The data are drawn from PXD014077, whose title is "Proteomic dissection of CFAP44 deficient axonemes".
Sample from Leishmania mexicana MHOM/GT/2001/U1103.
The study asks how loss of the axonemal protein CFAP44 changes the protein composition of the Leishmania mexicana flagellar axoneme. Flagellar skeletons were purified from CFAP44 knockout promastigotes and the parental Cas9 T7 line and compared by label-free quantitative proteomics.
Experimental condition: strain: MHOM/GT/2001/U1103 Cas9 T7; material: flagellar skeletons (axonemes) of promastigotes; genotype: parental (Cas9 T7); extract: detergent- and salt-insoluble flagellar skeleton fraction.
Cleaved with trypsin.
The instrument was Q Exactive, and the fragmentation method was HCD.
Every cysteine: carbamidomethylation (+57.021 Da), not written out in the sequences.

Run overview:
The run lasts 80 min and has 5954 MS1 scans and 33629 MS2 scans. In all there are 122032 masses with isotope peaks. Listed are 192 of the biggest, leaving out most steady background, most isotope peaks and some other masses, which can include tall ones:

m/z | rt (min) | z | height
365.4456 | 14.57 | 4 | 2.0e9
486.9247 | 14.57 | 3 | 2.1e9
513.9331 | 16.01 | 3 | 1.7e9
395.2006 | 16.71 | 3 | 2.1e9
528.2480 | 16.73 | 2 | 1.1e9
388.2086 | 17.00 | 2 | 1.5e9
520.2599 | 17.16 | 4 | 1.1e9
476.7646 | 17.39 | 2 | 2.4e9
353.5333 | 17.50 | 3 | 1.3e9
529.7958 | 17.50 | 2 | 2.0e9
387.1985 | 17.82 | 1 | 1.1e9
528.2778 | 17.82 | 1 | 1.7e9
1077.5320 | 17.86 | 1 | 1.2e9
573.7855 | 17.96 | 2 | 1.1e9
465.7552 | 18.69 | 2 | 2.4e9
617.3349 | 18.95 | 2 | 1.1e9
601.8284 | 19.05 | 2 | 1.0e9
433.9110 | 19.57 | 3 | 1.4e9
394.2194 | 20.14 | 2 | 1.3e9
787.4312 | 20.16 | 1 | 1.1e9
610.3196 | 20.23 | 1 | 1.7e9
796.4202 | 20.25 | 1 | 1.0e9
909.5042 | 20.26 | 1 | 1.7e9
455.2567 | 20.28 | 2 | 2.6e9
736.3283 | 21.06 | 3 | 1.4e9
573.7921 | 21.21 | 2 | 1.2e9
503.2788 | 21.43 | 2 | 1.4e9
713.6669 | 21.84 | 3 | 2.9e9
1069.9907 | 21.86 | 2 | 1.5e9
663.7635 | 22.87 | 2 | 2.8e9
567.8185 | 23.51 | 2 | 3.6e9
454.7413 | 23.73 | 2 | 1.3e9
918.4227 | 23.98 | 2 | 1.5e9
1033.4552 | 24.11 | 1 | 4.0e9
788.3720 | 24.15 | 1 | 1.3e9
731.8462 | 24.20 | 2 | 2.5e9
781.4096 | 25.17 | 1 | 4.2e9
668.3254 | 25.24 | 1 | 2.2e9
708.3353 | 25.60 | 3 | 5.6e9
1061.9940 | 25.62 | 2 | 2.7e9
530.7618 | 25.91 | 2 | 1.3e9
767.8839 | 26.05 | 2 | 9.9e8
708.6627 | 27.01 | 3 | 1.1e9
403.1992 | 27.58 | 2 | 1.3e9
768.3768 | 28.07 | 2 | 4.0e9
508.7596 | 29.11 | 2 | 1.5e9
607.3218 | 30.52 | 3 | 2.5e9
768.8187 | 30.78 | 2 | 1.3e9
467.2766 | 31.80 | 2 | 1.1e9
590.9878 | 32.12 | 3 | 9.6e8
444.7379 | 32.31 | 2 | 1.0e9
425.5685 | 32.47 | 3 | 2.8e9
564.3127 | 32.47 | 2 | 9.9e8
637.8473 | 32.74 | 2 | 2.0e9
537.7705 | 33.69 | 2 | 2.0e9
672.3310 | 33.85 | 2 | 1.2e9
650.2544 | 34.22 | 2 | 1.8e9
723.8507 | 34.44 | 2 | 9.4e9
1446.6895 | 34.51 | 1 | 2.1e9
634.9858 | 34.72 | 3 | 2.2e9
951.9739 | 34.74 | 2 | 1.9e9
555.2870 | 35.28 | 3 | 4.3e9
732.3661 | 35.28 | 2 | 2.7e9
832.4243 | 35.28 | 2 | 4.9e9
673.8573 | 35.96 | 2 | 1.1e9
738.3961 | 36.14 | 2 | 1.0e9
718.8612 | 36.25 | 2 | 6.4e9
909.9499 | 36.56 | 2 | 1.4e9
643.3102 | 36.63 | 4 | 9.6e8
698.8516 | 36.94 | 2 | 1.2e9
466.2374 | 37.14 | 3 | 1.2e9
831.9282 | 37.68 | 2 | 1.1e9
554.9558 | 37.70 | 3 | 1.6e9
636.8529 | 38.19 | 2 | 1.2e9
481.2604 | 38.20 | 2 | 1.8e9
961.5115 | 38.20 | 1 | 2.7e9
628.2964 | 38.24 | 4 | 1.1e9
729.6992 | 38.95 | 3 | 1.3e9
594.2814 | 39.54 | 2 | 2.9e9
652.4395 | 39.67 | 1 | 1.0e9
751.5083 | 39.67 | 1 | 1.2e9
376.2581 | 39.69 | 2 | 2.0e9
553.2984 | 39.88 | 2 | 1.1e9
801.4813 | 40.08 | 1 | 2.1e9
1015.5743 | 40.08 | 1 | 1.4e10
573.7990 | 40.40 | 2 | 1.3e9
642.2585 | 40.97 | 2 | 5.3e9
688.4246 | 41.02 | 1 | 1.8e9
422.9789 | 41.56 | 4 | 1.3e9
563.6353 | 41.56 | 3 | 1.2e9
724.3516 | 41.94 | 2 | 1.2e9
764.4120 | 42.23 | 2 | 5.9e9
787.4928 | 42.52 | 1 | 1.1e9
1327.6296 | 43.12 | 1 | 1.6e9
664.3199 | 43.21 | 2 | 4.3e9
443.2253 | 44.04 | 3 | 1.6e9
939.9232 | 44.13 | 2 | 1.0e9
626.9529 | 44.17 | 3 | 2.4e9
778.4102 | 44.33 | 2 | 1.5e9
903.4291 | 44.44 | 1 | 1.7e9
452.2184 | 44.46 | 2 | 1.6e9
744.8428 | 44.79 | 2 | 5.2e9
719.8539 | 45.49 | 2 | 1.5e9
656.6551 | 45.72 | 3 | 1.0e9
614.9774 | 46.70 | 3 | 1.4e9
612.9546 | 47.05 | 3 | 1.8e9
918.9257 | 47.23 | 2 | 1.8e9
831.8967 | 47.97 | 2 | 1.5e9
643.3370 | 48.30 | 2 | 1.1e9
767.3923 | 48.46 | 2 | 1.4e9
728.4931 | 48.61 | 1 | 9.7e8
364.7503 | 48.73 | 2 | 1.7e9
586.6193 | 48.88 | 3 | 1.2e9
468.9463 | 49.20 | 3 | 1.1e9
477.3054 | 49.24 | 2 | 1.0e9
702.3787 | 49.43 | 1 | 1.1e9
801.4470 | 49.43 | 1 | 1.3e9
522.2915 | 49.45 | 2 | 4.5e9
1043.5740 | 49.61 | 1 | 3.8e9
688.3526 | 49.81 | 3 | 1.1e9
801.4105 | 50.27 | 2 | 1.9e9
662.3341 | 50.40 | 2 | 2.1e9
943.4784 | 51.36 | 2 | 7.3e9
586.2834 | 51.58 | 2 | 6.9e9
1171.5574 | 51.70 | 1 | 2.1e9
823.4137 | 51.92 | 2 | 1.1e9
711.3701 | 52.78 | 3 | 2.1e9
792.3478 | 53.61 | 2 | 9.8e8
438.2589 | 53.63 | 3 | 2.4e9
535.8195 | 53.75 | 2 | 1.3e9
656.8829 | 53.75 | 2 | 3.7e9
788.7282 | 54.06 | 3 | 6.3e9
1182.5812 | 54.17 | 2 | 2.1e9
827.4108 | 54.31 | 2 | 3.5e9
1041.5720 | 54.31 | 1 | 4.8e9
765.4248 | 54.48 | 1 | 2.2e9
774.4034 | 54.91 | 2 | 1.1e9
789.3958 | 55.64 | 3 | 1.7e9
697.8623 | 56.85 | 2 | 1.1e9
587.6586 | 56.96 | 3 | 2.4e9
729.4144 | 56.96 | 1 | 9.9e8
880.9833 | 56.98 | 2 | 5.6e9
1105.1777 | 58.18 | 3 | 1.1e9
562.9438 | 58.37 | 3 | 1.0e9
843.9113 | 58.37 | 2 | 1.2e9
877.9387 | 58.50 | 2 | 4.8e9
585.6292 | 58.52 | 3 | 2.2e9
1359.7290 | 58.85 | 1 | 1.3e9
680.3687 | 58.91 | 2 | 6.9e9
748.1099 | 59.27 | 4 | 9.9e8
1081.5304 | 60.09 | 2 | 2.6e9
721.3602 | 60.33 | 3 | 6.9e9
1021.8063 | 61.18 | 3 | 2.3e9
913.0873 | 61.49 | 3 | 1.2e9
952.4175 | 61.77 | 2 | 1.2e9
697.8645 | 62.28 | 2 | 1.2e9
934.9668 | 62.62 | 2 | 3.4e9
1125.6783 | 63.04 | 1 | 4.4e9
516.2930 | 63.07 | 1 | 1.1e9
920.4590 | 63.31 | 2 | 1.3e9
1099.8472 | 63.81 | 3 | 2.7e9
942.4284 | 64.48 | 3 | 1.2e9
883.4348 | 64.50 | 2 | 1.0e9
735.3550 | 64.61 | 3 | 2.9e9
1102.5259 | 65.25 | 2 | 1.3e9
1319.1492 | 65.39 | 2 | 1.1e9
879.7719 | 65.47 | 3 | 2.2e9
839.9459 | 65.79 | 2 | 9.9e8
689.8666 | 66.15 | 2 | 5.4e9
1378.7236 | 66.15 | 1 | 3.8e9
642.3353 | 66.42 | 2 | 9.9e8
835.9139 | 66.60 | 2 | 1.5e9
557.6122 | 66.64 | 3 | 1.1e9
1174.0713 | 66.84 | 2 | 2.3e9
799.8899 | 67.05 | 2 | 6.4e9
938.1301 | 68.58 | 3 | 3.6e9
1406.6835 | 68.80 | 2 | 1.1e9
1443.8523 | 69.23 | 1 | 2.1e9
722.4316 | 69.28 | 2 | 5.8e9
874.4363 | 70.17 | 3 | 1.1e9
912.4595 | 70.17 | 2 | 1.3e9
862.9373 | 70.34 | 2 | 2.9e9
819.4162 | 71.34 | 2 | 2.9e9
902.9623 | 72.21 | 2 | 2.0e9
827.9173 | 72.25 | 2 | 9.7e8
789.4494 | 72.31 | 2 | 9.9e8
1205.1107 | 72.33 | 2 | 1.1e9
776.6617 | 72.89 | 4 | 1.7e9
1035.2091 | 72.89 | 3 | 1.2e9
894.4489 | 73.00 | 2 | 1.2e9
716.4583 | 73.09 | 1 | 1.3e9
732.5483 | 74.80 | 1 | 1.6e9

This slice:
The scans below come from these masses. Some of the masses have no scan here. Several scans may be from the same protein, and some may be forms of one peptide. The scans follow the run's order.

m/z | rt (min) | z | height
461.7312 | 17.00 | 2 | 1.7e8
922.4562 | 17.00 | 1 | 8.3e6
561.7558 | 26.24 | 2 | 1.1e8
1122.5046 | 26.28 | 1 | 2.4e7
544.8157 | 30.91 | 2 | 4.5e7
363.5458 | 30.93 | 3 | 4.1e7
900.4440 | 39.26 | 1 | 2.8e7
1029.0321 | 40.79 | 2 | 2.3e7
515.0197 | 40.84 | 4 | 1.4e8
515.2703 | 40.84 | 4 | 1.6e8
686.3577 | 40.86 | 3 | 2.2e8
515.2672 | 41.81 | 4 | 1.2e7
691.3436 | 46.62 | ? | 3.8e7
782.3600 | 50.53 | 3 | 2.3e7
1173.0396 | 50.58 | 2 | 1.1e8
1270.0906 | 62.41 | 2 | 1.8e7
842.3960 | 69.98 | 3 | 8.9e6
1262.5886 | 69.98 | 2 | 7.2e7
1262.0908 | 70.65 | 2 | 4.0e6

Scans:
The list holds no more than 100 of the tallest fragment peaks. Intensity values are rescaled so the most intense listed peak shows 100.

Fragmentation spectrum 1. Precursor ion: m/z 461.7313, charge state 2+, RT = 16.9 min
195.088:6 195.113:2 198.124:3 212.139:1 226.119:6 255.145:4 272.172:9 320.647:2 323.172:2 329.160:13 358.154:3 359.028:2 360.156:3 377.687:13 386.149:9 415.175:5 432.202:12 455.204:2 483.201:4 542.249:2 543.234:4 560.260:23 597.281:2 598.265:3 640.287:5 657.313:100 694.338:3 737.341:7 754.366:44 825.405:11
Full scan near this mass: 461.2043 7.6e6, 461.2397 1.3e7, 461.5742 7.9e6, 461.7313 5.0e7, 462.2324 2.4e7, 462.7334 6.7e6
Sequences that fit:
- PAPPQCPR (near certain)
Matched peaks: 195.11 (int PP), 198.12 (int PQ-CO), 226.12 (int PQ), 255.15 (y2-NH3), 272.17 (y2), 320.65 (y5-NH3++), 323.17 (int PPQ), 329.16 (y5++), 377.69 (y6++), 386.15 (int PQC), 415.18 (y3-NH3), 432.20 (y3), 483.20 (int PPQC), 542.25 (y4-H2O), 543.23 (y4-NH3), 560.26 (y4), 640.29 (y5-NH3), 657.31 (y5), 737.34 (y6-NH3), 754.37 (y6), 825.41 (y7)

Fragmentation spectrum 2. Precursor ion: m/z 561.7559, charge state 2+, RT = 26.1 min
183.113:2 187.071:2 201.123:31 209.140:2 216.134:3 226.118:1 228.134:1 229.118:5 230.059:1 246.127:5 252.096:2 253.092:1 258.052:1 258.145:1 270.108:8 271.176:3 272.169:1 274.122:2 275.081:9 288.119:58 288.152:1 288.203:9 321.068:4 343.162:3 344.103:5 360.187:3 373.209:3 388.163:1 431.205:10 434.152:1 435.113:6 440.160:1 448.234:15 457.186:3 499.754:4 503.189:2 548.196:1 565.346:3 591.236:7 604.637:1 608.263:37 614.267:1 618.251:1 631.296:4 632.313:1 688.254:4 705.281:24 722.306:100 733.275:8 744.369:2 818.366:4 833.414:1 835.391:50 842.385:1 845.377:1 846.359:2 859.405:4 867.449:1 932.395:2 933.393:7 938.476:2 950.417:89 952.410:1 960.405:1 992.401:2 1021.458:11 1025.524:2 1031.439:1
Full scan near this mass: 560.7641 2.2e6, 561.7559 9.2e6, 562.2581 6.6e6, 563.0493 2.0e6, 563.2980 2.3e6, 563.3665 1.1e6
Sequences that fit:
- TADINCCLR (near certain)
Matched peaks: 187.07 (int AD), 201.12 (int DI-CO), 228.13 (int IN), 229.12 (int DI), 246.13 (int CL-CO), 270.11 (b3-H2O), 271.18 (y2-NH3), 274.12 (int CL), 275.08 (int NC), 288.12 (b3), 288.20 (y2), 321.07 (int CC), 343.16 (int DIN), 388.16 (int INC), 431.21 (y3-NH3), 434.15 (int CCL), 435.11 (int NCC), 448.23 (y3), 503.19 (int DINC), 548.20 (int INCC), 591.24 (y4-NH3), 608.26 (y4), 705.28 (y5-NH3), 722.31 (y5), 818.37 (y6-NH3), 835.39 (y6), 933.39 (y7-NH3), 950.42 (y7), 1021.46 (y8)

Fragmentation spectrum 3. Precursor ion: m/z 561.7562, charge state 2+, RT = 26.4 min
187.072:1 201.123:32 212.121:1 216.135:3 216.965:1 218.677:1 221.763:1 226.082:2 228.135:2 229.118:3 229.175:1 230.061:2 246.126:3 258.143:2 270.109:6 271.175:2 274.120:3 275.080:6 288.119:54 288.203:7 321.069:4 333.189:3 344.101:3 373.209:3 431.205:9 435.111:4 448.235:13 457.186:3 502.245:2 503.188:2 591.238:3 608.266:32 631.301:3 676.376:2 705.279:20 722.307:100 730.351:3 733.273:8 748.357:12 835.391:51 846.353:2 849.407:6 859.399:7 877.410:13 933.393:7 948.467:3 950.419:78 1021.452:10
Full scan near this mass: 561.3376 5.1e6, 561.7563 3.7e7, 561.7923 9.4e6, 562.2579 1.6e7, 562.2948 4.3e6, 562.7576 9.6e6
The same precursor as scan 2 and at about the same time. The peaks in common include scan 2's b3, y2, y3, y4, y5, y6, y7 and y8.
Sequences that fit:
- TADINCCLR (near certain)
Matched peaks: 187.07 (int AD), 201.12 (int DI-CO), 228.14 (int IN), 229.12 (int DI), 246.13 (int CL-CO), 270.11 (b3-H2O), 271.18 (y2-NH3), 274.12 (int CL), 275.08 (int NC), 288.12 (b3), 288.20 (y2), 321.07 (int CC), 431.21 (y3-NH3), 435.11 (int NCC), 448.24 (y3), 591.24 (y4-NH3), 608.27 (y4), 705.28 (y5-NH3), 722.31 (y5), 835.39 (y6), 933.39 (y7-NH3), 950.42 (y7), 1021.45 (y8)

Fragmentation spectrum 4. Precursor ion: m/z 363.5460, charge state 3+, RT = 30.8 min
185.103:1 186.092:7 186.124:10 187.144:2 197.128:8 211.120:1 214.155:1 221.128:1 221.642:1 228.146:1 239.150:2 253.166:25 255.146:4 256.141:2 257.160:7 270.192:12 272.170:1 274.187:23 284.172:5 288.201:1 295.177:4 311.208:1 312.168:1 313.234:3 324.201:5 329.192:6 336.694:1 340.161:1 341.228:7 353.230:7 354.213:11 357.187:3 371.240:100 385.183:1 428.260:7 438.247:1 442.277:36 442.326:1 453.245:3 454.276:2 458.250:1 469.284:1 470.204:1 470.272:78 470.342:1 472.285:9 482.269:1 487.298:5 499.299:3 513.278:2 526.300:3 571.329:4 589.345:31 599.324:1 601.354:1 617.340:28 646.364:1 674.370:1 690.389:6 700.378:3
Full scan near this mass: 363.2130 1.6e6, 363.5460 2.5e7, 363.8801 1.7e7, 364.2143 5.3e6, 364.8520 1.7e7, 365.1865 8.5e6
Sequences that fit:
- IRAEFTPVR (near certain)
Matched peaks: 186.12 (y3++), 197.13 (int PV), 228.15 (int RA), 253.17 (b2-NH3), 257.16 (y2-NH3), 270.19 (b2), 274.19 (y2), 313.23 (a3), 324.20 (b3-NH3), 341.23 (b3), 353.23 (y3-H2O), 354.21 (y3-NH3), 357.19 (int RAE), 371.24 (y3), 442.28 (a4), 453.25 (b4-NH3), 454.28 (y4-H2O), 470.27 (b4), 472.29 (y4), 589.35 (a5), 599.32 (b5-H2O), 617.34 (b5), 700.38 (b6-H2O)

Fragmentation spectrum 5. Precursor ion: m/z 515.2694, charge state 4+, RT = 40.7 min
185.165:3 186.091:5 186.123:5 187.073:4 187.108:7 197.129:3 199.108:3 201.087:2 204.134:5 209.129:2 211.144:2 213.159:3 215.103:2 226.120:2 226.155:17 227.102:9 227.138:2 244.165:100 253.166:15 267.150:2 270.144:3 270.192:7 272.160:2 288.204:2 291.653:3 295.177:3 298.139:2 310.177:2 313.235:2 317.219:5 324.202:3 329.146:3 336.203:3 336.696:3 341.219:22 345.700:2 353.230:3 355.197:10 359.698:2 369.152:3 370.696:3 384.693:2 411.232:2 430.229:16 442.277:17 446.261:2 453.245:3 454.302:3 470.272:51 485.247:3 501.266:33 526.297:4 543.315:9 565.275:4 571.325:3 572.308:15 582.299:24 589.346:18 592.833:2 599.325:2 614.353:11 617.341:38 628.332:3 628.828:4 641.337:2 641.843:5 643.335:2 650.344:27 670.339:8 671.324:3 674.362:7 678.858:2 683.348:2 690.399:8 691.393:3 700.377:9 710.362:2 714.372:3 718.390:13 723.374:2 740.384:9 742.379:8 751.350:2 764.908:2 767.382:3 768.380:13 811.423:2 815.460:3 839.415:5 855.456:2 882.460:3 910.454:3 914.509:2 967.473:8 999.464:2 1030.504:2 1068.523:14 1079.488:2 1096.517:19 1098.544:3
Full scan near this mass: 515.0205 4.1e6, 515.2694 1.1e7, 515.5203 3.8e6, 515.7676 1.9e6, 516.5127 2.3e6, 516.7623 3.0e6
Sequences that fit:
- IRAEFTPVRNDWAAGEPK via the M+1 peak (near certain)
Matched peaks: 187.07 (int GE), 187.11 (y3++), 197.13 (int PV), 199.11 (int TP), 201.09 (int AE), 226.16 (y2-H2O), 227.10 (int EP), 227.14 (y2-NH3), 244.17 (y2), 253.17 (b2-NH3), 270.19 (b2), 313.24 (a3), 324.20 (b3-NH3), 329.15 (int AAGE), 353.23 (int PVR), 355.20 (y3-H2O), 359.70 (b6++), 430.23 (y4), 442.28 (a4), 453.25 (b4-NH3), 470.27 (b4), 485.25 (int VRND), 501.27 (y5), 572.31 (y6), 582.30 (int PVRND), 589.35 (a5), 592.83 (b10++), 599.33 (b5-H2O), 617.34 (b5), 641.34 (b11-H2O++), 641.84 (b11-H2O++ isotope), 650.34 (b11++), 670.34 (y12++), 700.38 (b6-H2O), 718.39 (b6), 768.38 (int PVRNDW), 914.51 (b8)

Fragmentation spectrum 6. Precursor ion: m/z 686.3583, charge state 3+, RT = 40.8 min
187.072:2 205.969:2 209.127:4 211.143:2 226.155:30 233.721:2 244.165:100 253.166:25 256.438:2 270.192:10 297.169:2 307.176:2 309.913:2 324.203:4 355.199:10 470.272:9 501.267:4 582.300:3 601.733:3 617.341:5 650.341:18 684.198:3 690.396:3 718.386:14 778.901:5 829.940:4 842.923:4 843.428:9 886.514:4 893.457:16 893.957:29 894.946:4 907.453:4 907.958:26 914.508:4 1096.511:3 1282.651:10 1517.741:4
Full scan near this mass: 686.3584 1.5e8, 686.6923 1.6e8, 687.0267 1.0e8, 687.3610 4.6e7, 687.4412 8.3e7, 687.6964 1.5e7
Against scan 4, this peptide measures about 968.44 Da heavier. Recurring here: that scan's b2, b4 and b5.
Sequences that fit:
- IRAEFTPVRNDWAAGEPK (near certain)
Matched peaks: 187.07 (int GE), 226.16 (y2-H2O), 244.17 (y2), 253.17 (b2-NH3), 270.19 (b2), 324.20 (b3-NH3), 355.20 (y3-H2O), 470.27 (b4), 501.27 (y5), 582.30 (int PVRND), 617.34 (b5), 650.34 (b11++), 690.40 (a6), 718.39 (b6), 778.90 (b13++), 842.92 (b15++), 886.51 (a8), 907.45 (b16++), 914.51 (b8), 1282.65 (b11-NH3)

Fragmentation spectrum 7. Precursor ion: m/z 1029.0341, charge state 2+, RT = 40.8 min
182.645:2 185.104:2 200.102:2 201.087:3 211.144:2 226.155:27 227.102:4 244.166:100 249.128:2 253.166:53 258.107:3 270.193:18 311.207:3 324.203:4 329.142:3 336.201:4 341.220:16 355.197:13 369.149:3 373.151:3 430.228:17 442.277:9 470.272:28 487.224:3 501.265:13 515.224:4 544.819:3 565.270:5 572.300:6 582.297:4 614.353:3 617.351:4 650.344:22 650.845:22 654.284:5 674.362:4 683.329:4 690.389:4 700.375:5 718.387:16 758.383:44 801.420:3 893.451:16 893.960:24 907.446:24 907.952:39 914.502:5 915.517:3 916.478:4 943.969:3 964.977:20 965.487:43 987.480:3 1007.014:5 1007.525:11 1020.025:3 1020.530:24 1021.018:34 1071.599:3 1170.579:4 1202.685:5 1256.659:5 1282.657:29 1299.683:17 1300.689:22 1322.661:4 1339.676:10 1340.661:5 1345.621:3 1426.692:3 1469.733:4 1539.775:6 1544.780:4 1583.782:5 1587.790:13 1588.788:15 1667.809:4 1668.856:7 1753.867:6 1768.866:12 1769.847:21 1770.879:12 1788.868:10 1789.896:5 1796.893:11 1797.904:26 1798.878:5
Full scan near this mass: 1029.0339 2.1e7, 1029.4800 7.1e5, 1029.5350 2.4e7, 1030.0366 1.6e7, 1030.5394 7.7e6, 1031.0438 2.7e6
The same neutral mass as scan 6, in a different charge state and at about the same time. The peaks in common include that scan's b2, b4, b6, b8, b11++, b16++, y2 and y5.
Sequences that fit:
- IRAEFTPVRNDWAAGEPK (near certain)
Matched peaks: 200.10 (int AAG), 201.09 (int AE), 226.16 (y2-H2O), 227.10 (int EP), 244.17 (y2), 253.17 (b2-NH3), 258.11 (int AGE), 270.19 (b2), 324.20 (b3-NH3), 355.20 (y3-H2O), 373.15 (int DWA), 430.23 (y4), 442.28 (a4), 470.27 (b4), 501.27 (y5), 572.30 (y6), 582.30 (int PVRND), 650.34 (b11++), 650.85 (b11++ isotope), 690.39 (a6), 700.38 (b6-H2O), 718.39 (b6), 758.38 (y7), 907.45 (b16++), 907.95 (b16++ isotope), 914.50 (b8), 1020.03 (prec-H2O++), 1020.53 (prec-NH3++), 1282.66 (b11-NH3), 1299.68 (b11), 1300.69 (b11 isotope), 1322.66 (y12-NH3), 1339.68 (y12), 1539.78 (b13-NH3), 1587.79 (y14), 1588.79 (y14 isotope), 1667.81 (b15-NH3), 1769.85 (y16-H2O), 1796.89 (b16-NH3)

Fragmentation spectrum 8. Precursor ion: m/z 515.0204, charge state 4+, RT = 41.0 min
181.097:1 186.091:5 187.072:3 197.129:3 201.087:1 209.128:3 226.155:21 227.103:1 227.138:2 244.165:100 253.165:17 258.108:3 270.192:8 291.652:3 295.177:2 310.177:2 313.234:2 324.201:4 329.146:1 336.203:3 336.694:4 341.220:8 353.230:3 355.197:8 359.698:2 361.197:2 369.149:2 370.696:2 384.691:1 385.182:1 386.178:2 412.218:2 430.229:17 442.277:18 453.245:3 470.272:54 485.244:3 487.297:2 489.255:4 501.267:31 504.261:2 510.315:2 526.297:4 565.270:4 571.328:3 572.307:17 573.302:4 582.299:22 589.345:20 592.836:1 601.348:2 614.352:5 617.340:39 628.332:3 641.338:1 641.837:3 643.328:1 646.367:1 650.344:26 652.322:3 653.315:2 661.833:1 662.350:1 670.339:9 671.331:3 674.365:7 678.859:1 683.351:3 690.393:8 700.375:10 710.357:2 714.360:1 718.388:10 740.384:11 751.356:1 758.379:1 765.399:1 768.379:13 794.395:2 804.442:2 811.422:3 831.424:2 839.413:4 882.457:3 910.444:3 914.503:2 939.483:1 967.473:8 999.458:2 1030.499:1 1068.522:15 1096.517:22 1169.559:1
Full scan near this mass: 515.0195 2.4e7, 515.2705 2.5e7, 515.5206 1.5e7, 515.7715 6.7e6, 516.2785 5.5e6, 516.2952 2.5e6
The same neutral mass as scan 6, in a different charge state and at about the same time. Recurring here: that scan's b2, b4, b5, b6, b8, b11++, y2 and y5.
Sequences that fit:
- IRAEFTPVRNDWAAGEPK (near certain)
Matched peaks: 187.07 (int GE), 197.13 (int PV), 201.09 (int AE), 226.16 (y2-H2O), 227.10 (int EP), 227.14 (y2-NH3), 244.17 (y2), 253.17 (b2-NH3), 258.11 (int AGE), 270.19 (b2), 313.23 (a3), 324.20 (b3-NH3), 329.15 (int AAGE), 353.23 (int PVR), 355.20 (y3-H2O), 359.70 (b6++), 386.18 (int RND), 412.22 (y4-H2O), 430.23 (y4), 442.28 (a4), 453.25 (b4-NH3), 470.27 (b4), 485.24 (int VRND), 501.27 (y5), 572.31 (y6), 582.30 (int PVRND), 589.35 (a5), 592.84 (b10++), 617.34 (b5), 641.34 (b11-H2O++), 650.34 (b11++), 661.83 (y12-NH3++), 670.34 (y12++), 690.39 (a6), 700.38 (b6-H2O), 718.39 (b6), 758.38 (y7), 768.38 (int PVRNDW), 794.40 (y14++), 914.50 (b8)

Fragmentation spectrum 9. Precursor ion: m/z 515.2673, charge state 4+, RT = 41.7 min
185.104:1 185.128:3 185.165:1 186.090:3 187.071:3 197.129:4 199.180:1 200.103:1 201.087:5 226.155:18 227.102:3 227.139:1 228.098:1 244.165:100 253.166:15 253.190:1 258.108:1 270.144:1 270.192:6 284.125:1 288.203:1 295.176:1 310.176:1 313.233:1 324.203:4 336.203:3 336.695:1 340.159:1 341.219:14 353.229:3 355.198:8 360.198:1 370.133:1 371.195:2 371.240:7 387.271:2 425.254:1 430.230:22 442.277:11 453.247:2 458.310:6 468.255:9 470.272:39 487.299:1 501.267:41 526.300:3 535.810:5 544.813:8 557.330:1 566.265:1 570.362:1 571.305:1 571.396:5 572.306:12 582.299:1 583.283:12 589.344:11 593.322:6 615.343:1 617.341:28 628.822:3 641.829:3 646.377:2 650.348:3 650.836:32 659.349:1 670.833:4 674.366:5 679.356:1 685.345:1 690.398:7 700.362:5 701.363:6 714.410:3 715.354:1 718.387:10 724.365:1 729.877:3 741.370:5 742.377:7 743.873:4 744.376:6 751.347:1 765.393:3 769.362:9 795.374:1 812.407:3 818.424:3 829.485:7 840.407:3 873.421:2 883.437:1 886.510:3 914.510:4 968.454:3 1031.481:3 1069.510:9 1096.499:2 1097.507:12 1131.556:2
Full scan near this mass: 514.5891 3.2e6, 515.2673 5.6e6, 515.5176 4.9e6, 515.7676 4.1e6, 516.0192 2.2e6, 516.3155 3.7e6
Relative to scan 7, this peptide measures about 0.99 Da heavier. Shared peaks include that scan's b2, b4, b6, b8, y2, y4, y5 and y6. Shifted by that mass, divided by the ion's charge: that scan's b11++ to 650.84.
Sequences that fit:
- IRAEFTPVRN[Deamidated]DWAAGEPK (near certain)
Matched peaks: 187.07 (int GE), 197.13 (int PV), 200.10 (int AAG), 201.09 (int AE), 226.16 (y2-H2O), 227.10 (int EP), 227.14 (y2-NH3), 244.17 (y2), 253.17 (b2-NH3), 258.11 (int AGE), 270.19 (b2), 284.13 (int GEP), 313.23 (a3), 324.20 (b3-NH3), 353.23 (int PVR), 355.20 (y3-H2O), 430.23 (y4), 442.28 (a4), 453.25 (b4-NH3), 468.26 (int PVRN[Deamidated]), 470.27 (b4), 501.27 (y5), 535.81 (b9++), 572.31 (y6), 583.28 (int PVRN[Deamidated]D), 589.34 (a5), 593.32 (b10++), 617.34 (b5), 641.83 (b11-H2O++), 650.84 (b11++), 670.83 (y12++), 690.40 (a6), 701.36 (b6-NH3), 718.39 (b6), 743.87 (b12++), 744.38 (b12++ isotope), 769.36 (int PVRN[Deamidated]DW), 886.51 (a8), 914.51 (b8)

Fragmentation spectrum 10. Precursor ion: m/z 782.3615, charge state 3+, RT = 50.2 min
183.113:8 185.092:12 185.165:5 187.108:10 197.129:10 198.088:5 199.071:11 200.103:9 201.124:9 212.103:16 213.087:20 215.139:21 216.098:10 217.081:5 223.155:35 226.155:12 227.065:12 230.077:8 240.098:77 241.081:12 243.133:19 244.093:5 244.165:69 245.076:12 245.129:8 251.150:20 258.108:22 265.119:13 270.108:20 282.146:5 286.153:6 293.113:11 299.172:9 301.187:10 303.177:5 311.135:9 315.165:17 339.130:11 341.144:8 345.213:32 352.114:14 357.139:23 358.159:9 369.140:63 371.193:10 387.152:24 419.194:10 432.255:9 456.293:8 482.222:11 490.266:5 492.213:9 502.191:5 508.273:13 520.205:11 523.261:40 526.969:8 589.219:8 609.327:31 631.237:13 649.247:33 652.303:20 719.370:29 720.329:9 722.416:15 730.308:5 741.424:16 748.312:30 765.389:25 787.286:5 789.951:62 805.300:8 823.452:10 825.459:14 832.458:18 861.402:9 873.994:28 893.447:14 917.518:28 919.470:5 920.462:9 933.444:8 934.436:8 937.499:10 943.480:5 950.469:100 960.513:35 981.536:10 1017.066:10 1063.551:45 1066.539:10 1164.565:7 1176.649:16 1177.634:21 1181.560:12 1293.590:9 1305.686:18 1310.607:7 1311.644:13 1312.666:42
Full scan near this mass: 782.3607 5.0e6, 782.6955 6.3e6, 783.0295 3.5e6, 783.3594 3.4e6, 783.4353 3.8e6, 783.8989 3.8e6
Sequences that fit:
- SSPN[Deamidated]GSYEVIEDENTLTYTPK (very likely)
Matched peaks: 226.16 (y2-H2O), 244.17 (y2), 345.21 (y3), 369.14 (b4-H2O), 387.15 (b4), 490.27 (y4-H2O), 508.27 (y4), 609.33 (y5), 722.42 (y6), 805.30 (b8-H2O), 823.45 (y7), 920.46 (y8-NH3), 937.50 (y8), 1066.54 (y9), 1164.57 (y10-NH3), 1181.56 (y10), 1293.59 (y11-NH3), 1310.61 (y11)

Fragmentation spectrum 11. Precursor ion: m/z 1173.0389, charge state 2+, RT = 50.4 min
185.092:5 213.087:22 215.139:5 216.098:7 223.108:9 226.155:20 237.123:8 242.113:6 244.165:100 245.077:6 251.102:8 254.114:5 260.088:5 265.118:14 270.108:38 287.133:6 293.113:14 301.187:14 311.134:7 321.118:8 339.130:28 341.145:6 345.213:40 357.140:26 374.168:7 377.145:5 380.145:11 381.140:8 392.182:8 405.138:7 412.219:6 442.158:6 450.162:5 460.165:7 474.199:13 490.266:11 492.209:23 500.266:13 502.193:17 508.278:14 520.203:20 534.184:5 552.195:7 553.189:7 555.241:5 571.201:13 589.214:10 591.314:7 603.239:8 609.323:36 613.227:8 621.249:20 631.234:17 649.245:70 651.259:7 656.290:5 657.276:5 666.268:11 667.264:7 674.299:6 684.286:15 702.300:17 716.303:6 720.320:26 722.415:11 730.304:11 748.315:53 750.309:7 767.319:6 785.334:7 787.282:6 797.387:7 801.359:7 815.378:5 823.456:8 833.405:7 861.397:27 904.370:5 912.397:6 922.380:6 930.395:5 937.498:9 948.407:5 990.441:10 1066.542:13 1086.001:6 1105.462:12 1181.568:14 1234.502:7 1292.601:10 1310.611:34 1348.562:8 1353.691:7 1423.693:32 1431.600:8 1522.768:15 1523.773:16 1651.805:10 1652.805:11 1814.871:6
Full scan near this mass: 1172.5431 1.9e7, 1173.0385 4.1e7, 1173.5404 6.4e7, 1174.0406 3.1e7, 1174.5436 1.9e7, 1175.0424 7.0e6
Same neutral mass as scan 10, at another charge and at about the same time. Recurring here: scan 10's y4, y5, y6, y7, y8, y9, y10 and y11.
Sequences that fit:
- SSPN[Deamidated]GSYEVIEDENTLTYTPK (very likely)
Matched peaks: 226.16 (y2-H2O), 244.17 (y2), 254.11 (b3-H2O), 260.09 (int N[Deamidated]GS), 270.11 (int PN[Deamidated]G), 345.21 (y3), 357.14 (int SPN[Deamidated]G), 374.17 (int YEV-H2O), 380.15 (int SYE), 392.18 (int YEV), 460.17 (int DENT), 490.27 (y4-H2O), 508.28 (y4), 520.20 (int PN[Deamidated]GSY), 591.31 (y5-H2O), 609.32 (y5), 649.25 (int PN[Deamidated]GSYE), 722.42 (y6), 823.46 (y7), 904.37 (b9-H2O), 922.38 (b9), 937.50 (y8), 1066.54 (y9), 1086.00 (y19++), 1181.57 (y10), 1292.60 (y11-H2O), 1310.61 (y11), 1423.69 (y12), 1522.77 (y13), 1523.77 (y13 isotope), 1651.81 (y14), 1652.81 (y14 isotope), 1814.87 (y15)

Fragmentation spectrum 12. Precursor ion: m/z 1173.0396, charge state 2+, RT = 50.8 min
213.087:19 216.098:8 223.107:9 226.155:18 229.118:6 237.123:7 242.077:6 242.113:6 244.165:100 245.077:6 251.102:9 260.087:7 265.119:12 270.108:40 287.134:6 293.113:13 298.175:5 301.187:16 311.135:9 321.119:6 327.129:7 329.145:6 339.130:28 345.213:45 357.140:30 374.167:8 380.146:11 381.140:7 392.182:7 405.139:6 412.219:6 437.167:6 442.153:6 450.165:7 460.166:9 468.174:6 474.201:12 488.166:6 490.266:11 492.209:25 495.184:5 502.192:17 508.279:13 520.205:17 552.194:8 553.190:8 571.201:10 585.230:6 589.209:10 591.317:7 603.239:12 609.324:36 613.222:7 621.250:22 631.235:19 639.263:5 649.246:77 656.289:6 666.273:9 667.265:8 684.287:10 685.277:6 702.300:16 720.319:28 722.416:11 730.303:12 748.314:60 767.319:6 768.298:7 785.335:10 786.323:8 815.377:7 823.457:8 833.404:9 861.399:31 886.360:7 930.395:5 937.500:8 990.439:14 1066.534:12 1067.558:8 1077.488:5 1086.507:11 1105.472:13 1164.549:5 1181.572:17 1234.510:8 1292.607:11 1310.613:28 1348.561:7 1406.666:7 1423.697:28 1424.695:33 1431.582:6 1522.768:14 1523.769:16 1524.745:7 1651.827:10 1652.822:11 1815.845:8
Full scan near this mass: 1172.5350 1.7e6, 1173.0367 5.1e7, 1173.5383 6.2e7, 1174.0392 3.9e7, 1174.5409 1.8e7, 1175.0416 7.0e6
The same precursor as scan 11 and at about the same time. Recurring here: that scan's y6, y7, y8, y9, y10, y11, y12 and y13.
Sequences that fit:
- SSPN[Deamidated]GSYEVIEDENTLTYTPK (very likely)
Matched peaks: 226.16 (y2-H2O), 242.08 (int N[Deamidated]GS-H2O), 244.17 (y2), 260.09 (int N[Deamidated]GS), 270.11 (int PN[Deamidated]G), 345.21 (y3), 357.14 (int SPN[Deamidated]G), 380.15 (int SYE), 392.18 (int YEV), 437.17 (int GSYE), 460.17 (int DENT), 488.17 (int EDEN), 490.27 (y4-H2O), 508.28 (y4), 520.21 (int PN[Deamidated]GSY), 591.32 (y5-H2O), 609.32 (y5), 649.25 (int PN[Deamidated]GSYE), 722.42 (y6), 823.46 (y7), 937.50 (y8), 1066.53 (y9), 1077.49 (y19-NH3++), 1164.55 (y10-NH3), 1181.57 (y10), 1292.61 (y11-H2O), 1310.61 (y11), 1406.67 (y12-NH3), 1423.70 (y12), 1424.70 (y12 isotope), 1522.77 (y13), 1523.77 (y13 isotope)

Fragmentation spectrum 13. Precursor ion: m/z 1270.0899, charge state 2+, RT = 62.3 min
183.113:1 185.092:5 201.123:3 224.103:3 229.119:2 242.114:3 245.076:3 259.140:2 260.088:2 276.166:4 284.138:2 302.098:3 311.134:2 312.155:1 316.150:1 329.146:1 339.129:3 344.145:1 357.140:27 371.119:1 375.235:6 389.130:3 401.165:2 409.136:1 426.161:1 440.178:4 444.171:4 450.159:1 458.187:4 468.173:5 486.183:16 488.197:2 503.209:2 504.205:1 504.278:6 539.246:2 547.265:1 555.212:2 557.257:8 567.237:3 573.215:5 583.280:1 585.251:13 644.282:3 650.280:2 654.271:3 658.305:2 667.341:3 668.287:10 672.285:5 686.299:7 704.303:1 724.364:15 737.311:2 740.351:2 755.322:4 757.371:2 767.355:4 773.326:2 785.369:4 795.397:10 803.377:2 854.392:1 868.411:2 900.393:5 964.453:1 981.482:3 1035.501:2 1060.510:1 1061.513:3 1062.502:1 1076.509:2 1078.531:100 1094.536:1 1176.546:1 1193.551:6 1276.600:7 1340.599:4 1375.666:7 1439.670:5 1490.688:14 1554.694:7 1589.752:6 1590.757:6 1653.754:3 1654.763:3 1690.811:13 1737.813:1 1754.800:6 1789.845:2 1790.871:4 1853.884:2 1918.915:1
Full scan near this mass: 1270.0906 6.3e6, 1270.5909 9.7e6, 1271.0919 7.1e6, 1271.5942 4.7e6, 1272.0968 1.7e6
Sequences that fit:
- ISPSGDEVTVDVM[Oxidation]DPWAGYEVTR (near certain)
Matched peaks: 183.11 (b2-H2O), 185.09 (int SP), 201.12 (b2), 224.10 (int PSG-H2O), 229.12 (int EV), 242.11 (int PSG), 245.08 (int DE), 259.14 (y2-NH3), 260.09 (int SGD), 276.17 (y2), 284.14 (int PW), 302.10 (int GDE), 316.15 (int TVD), 329.15 (int SPSG), 344.15 (int DEV), 357.14 (int PSGD), 375.24 (y3), 389.13 (int SGDE), 401.17 (int GDEV), 486.18 (int PSGDE), 504.28 (y4), 539.25 (b6-H2O), 557.26 (b6), 585.25 (int PSGDEV), 658.31 (a7), 667.34 (y5), 668.29 (b7-H2O), 686.30 (b7), 704.30 (int PWAGYE), 724.36 (y6), 757.37 (a8), 767.36 (b8-H2O), 785.37 (b8), 795.40 (y7), 868.41 (b9-H2O), 964.45 (y8-NH3), 981.48 (y8), 1060.51 (y9-H2O), 1061.51 (y9-NH3), 1078.53 (y9), 1176.55 (y10-NH3), 1193.55 (y10), 1276.60 (y11-CH4SO), 1340.60 (y11), 1375.67 (y12-CH4SO), 1439.67 (y12), 1490.69 (y13-CH4SO), 1554.69 (y13), 1589.75 (y14-CH4SO), 1590.76 (y14-CH4SO isotope), 1653.75 (y14), 1654.76 (y14 isotope), 1690.81 (y15-CH4SO), 1754.80 (y15), 1853.88 (y16), 1918.92 (y17-CH4SO)

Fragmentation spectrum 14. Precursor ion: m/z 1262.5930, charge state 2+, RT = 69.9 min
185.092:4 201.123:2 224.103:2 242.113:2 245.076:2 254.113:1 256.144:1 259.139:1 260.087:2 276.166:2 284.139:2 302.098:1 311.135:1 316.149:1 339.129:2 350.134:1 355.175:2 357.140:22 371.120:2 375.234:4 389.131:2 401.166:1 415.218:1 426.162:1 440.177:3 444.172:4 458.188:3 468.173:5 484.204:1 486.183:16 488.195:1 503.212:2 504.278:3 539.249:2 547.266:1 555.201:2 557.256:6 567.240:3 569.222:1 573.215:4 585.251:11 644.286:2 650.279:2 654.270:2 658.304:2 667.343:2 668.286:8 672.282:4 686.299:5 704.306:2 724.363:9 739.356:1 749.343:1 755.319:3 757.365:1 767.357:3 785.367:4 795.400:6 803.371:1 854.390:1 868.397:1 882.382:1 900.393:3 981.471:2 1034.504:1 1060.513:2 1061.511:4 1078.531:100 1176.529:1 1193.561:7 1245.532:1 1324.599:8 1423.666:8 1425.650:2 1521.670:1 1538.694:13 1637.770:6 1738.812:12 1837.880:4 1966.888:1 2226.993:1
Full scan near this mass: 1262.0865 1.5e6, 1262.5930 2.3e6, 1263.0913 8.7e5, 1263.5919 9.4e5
Sequences that fit:
- ISPSGDEVTVDVMDPWAGYEVTR via the M+1 peak (near certain)
Matched peaks: 185.09 (int SP), 201.12 (b2), 224.10 (int PSG-H2O), 242.11 (int PSG), 245.08 (int DE), 256.14 (int PW-CO), 259.14 (y2-NH3), 260.09 (int SGD), 276.17 (y2), 284.14 (int PW), 302.10 (int GDE), 316.15 (int TVD), 350.13 (int GYE), 355.18 (int PWA), 357.14 (int PSGD), 375.23 (y3), 389.13 (int SGDE), 401.17 (int GDEV), 415.22 (int VTVD), 486.18 (int PSGDE), 504.28 (y4), 539.25 (b6-H2O), 557.26 (b6), 585.25 (int PSGDEV), 658.30 (a7), 667.34 (y5), 668.29 (b7-H2O), 686.30 (b7), 704.31 (int PWAGYE), 724.36 (y6), 767.36 (b8-H2O), 785.37 (b8), 795.40 (y7), 868.40 (b9-H2O), 981.47 (y8), 1060.51 (y9-H2O), 1061.51 (y9-NH3), 1078.53 (y9), 1176.53 (y10-NH3), 1193.56 (y10), 1324.60 (y11), 1423.67 (y12), 1521.67 (y13-NH3), 1538.69 (y13), 1637.77 (y14), 1738.81 (y15), 1837.88 (y16)

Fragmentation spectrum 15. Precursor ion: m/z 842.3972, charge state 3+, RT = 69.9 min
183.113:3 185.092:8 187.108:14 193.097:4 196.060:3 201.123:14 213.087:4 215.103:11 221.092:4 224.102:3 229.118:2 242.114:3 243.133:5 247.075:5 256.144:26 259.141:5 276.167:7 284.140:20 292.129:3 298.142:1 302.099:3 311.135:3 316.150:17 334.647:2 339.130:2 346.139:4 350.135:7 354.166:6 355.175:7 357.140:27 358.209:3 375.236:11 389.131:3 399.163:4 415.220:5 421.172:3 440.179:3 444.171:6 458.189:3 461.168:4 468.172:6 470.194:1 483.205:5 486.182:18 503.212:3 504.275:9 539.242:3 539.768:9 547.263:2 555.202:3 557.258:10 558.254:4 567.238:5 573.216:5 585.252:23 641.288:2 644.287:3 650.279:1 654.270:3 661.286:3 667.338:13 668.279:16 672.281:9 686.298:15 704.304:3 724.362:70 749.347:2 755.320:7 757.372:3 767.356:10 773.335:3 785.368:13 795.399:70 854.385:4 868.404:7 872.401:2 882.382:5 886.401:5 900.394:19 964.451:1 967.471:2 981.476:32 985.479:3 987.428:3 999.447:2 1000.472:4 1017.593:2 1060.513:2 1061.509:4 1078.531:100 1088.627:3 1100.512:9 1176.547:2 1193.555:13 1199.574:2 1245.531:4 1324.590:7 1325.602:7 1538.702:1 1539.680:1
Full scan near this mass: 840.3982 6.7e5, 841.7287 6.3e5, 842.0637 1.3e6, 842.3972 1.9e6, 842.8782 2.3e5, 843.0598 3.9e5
Sequences that fit:
- ISPSGDEVTVDVMDPWAGYEVTR via the M+2 peak (near certain)
Matched peaks: 183.11 (b2-H2O), 185.09 (int SP), 187.11 (int VD-CO), 193.10 (int GY-CO), 201.12 (b2), 213.09 (int DP), 215.10 (int VD), 221.09 (int GY), 224.10 (int PSG-H2O), 229.12 (int EV), 242.11 (int PSG), 247.08 (int MD), 256.14 (int PW-CO), 259.14 (y2-NH3), 276.17 (y2), 284.14 (int PW), 292.13 (int AGY), 298.14 (int TVD-H2O), 302.10 (int GDE), 316.15 (int TVD), 350.14 (int GYE), 354.17 (y6-NH3++), 355.18 (int PWA), 357.14 (int PSGD), 358.21 (y3-NH3), 375.24 (y3), 389.13 (int SGDE), 399.16 (int DPW), 415.22 (int VTVD), 421.17 (int AGYE), 461.17 (int DVMD), 486.18 (int PSGDE), 504.28 (y4), 539.24 (b6-H2O), 539.77 (y9++), 557.26 (b6), 585.25 (int PSGDEV), 667.34 (y5), 668.28 (b7-H2O), 686.30 (b7), 704.30 (int PWAGYE), 724.36 (y6), 757.37 (a8), 767.36 (b8-H2O), 785.37 (b8), 795.40 (y7), 868.40 (b9-H2O), 886.40 (b9), 964.45 (y8-NH3), 967.47 (b10-H2O), 981.48 (y8), 985.48 (b10), 1060.51 (y9-H2O), 1061.51 (y9-NH3), 1078.53 (y9), 1100.51 (b11), 1176.55 (y10-NH3), 1193.56 (y10), 1199.57 (b12), 1324.59 (y11), 1325.60 (y11 isotope), 1538.70 (y13)

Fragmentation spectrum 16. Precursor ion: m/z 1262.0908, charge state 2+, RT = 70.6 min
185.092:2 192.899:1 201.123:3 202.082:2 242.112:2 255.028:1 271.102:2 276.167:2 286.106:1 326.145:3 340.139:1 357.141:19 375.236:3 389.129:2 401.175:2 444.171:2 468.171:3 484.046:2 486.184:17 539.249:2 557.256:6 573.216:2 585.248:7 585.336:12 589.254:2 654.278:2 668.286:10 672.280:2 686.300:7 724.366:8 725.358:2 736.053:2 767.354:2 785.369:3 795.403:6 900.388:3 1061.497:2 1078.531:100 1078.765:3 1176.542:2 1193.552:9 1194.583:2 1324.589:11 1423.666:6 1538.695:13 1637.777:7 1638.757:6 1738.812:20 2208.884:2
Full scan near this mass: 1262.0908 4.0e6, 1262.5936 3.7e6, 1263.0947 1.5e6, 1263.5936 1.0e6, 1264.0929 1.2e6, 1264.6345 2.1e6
Relative to scan 13, this peptide measures about 16.00 Da lighter. Shared peaks include that scan's b7, b8, y2, y3, y6, y7, y9 and y10. Moved by the same mass: scan 13's y11 to 1324.59, y12 to 1423.67, y13 to 1538.70, y14 to 1637.78, y15 to 1738.81.
Sequences that fit:
- ISPSGDEVTVDVMDPWAGYEVTR (near certain)
Matched peaks: 185.09 (int SP), 201.12 (b2), 242.11 (int PSG), 276.17 (y2), 357.14 (int PSGD), 375.24 (y3), 389.13 (int SGDE), 486.18 (int PSGDE), 539.25 (b6-H2O), 557.26 (b6), 585.25 (int PSGDEV), 668.29 (b7-H2O), 686.30 (b7), 724.37 (y6), 767.35 (b8-H2O), 785.37 (b8), 795.40 (y7), 1061.50 (y9-NH3), 1078.53 (y9), 1176.54 (y10-NH3), 1193.55 (y10), 1324.59 (y11), 1423.67 (y12), 1538.70 (y13), 1637.78 (y14), 1738.81 (y15)

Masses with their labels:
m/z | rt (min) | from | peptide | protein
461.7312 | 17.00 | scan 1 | PAPPQCPR | Uncharacterized protein (E9B384)
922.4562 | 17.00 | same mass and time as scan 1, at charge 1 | PAPPQCPR | Uncharacterized protein (E9B384)
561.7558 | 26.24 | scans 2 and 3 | TADINCCLR | Uncharacterized protein (E9B384)
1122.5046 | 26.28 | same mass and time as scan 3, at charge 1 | TADINCCLR | Uncharacterized protein (E9B384)
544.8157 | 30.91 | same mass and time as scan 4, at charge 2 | IRAEFTPVR | Uncharacterized protein (E9B384)
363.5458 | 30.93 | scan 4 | IRAEFTPVR | Uncharacterized protein (E9B384)
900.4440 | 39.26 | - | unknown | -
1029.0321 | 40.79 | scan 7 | IRAEFTPVRNDWAAGEPK | Uncharacterized protein (E9B384)
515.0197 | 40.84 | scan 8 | IRAEFTPVRNDWAAGEPK | Uncharacterized protein (E9B384)
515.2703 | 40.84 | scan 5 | IRAEFTPVRNDWAAGEPK via the M+1 peak | Uncharacterized protein (E9B384)
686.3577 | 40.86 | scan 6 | IRAEFTPVRNDWAAGEPK | Uncharacterized protein (E9B384)
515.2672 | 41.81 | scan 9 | IRAEFTPVRN[Deamidated]DWAAGEPK | Uncharacterized protein (E9B384)
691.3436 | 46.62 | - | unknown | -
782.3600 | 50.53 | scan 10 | SSPN[Deamidated]GSYEVIEDENTLTYTPK | Uncharacterized protein (E9B384)
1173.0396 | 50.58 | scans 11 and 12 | SSPN[Deamidated]GSYEVIEDENTLTYTPK | Uncharacterized protein (E9B384)
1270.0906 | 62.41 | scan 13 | ISPSGDEVTVDVM[Oxidation]DPWAGYEVTR | Uncharacterized protein (E9B384)
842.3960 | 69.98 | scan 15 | ISPSGDEVTVDVMDPWAGYEVTR via the M+2 peak | Uncharacterized protein (E9B384)
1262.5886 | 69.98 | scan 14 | ISPSGDEVTVDVMDPWAGYEVTR via the M+1 peak | Uncharacterized protein (E9B384)
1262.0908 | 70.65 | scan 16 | ISPSGDEVTVDVMDPWAGYEVTR | Uncharacterized protein (E9B384)

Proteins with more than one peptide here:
- Scans 1, 2, 3, 4, 5, 6, 7, 8, 9, 10, 11, 12, 13, 14, 15 and 16: 6 peptides of Uncharacterized protein (LMXM_31_3010, E9B384). These scans cover residues 391-420, 444-451, 485-507 and 514-531 of its 880 residues.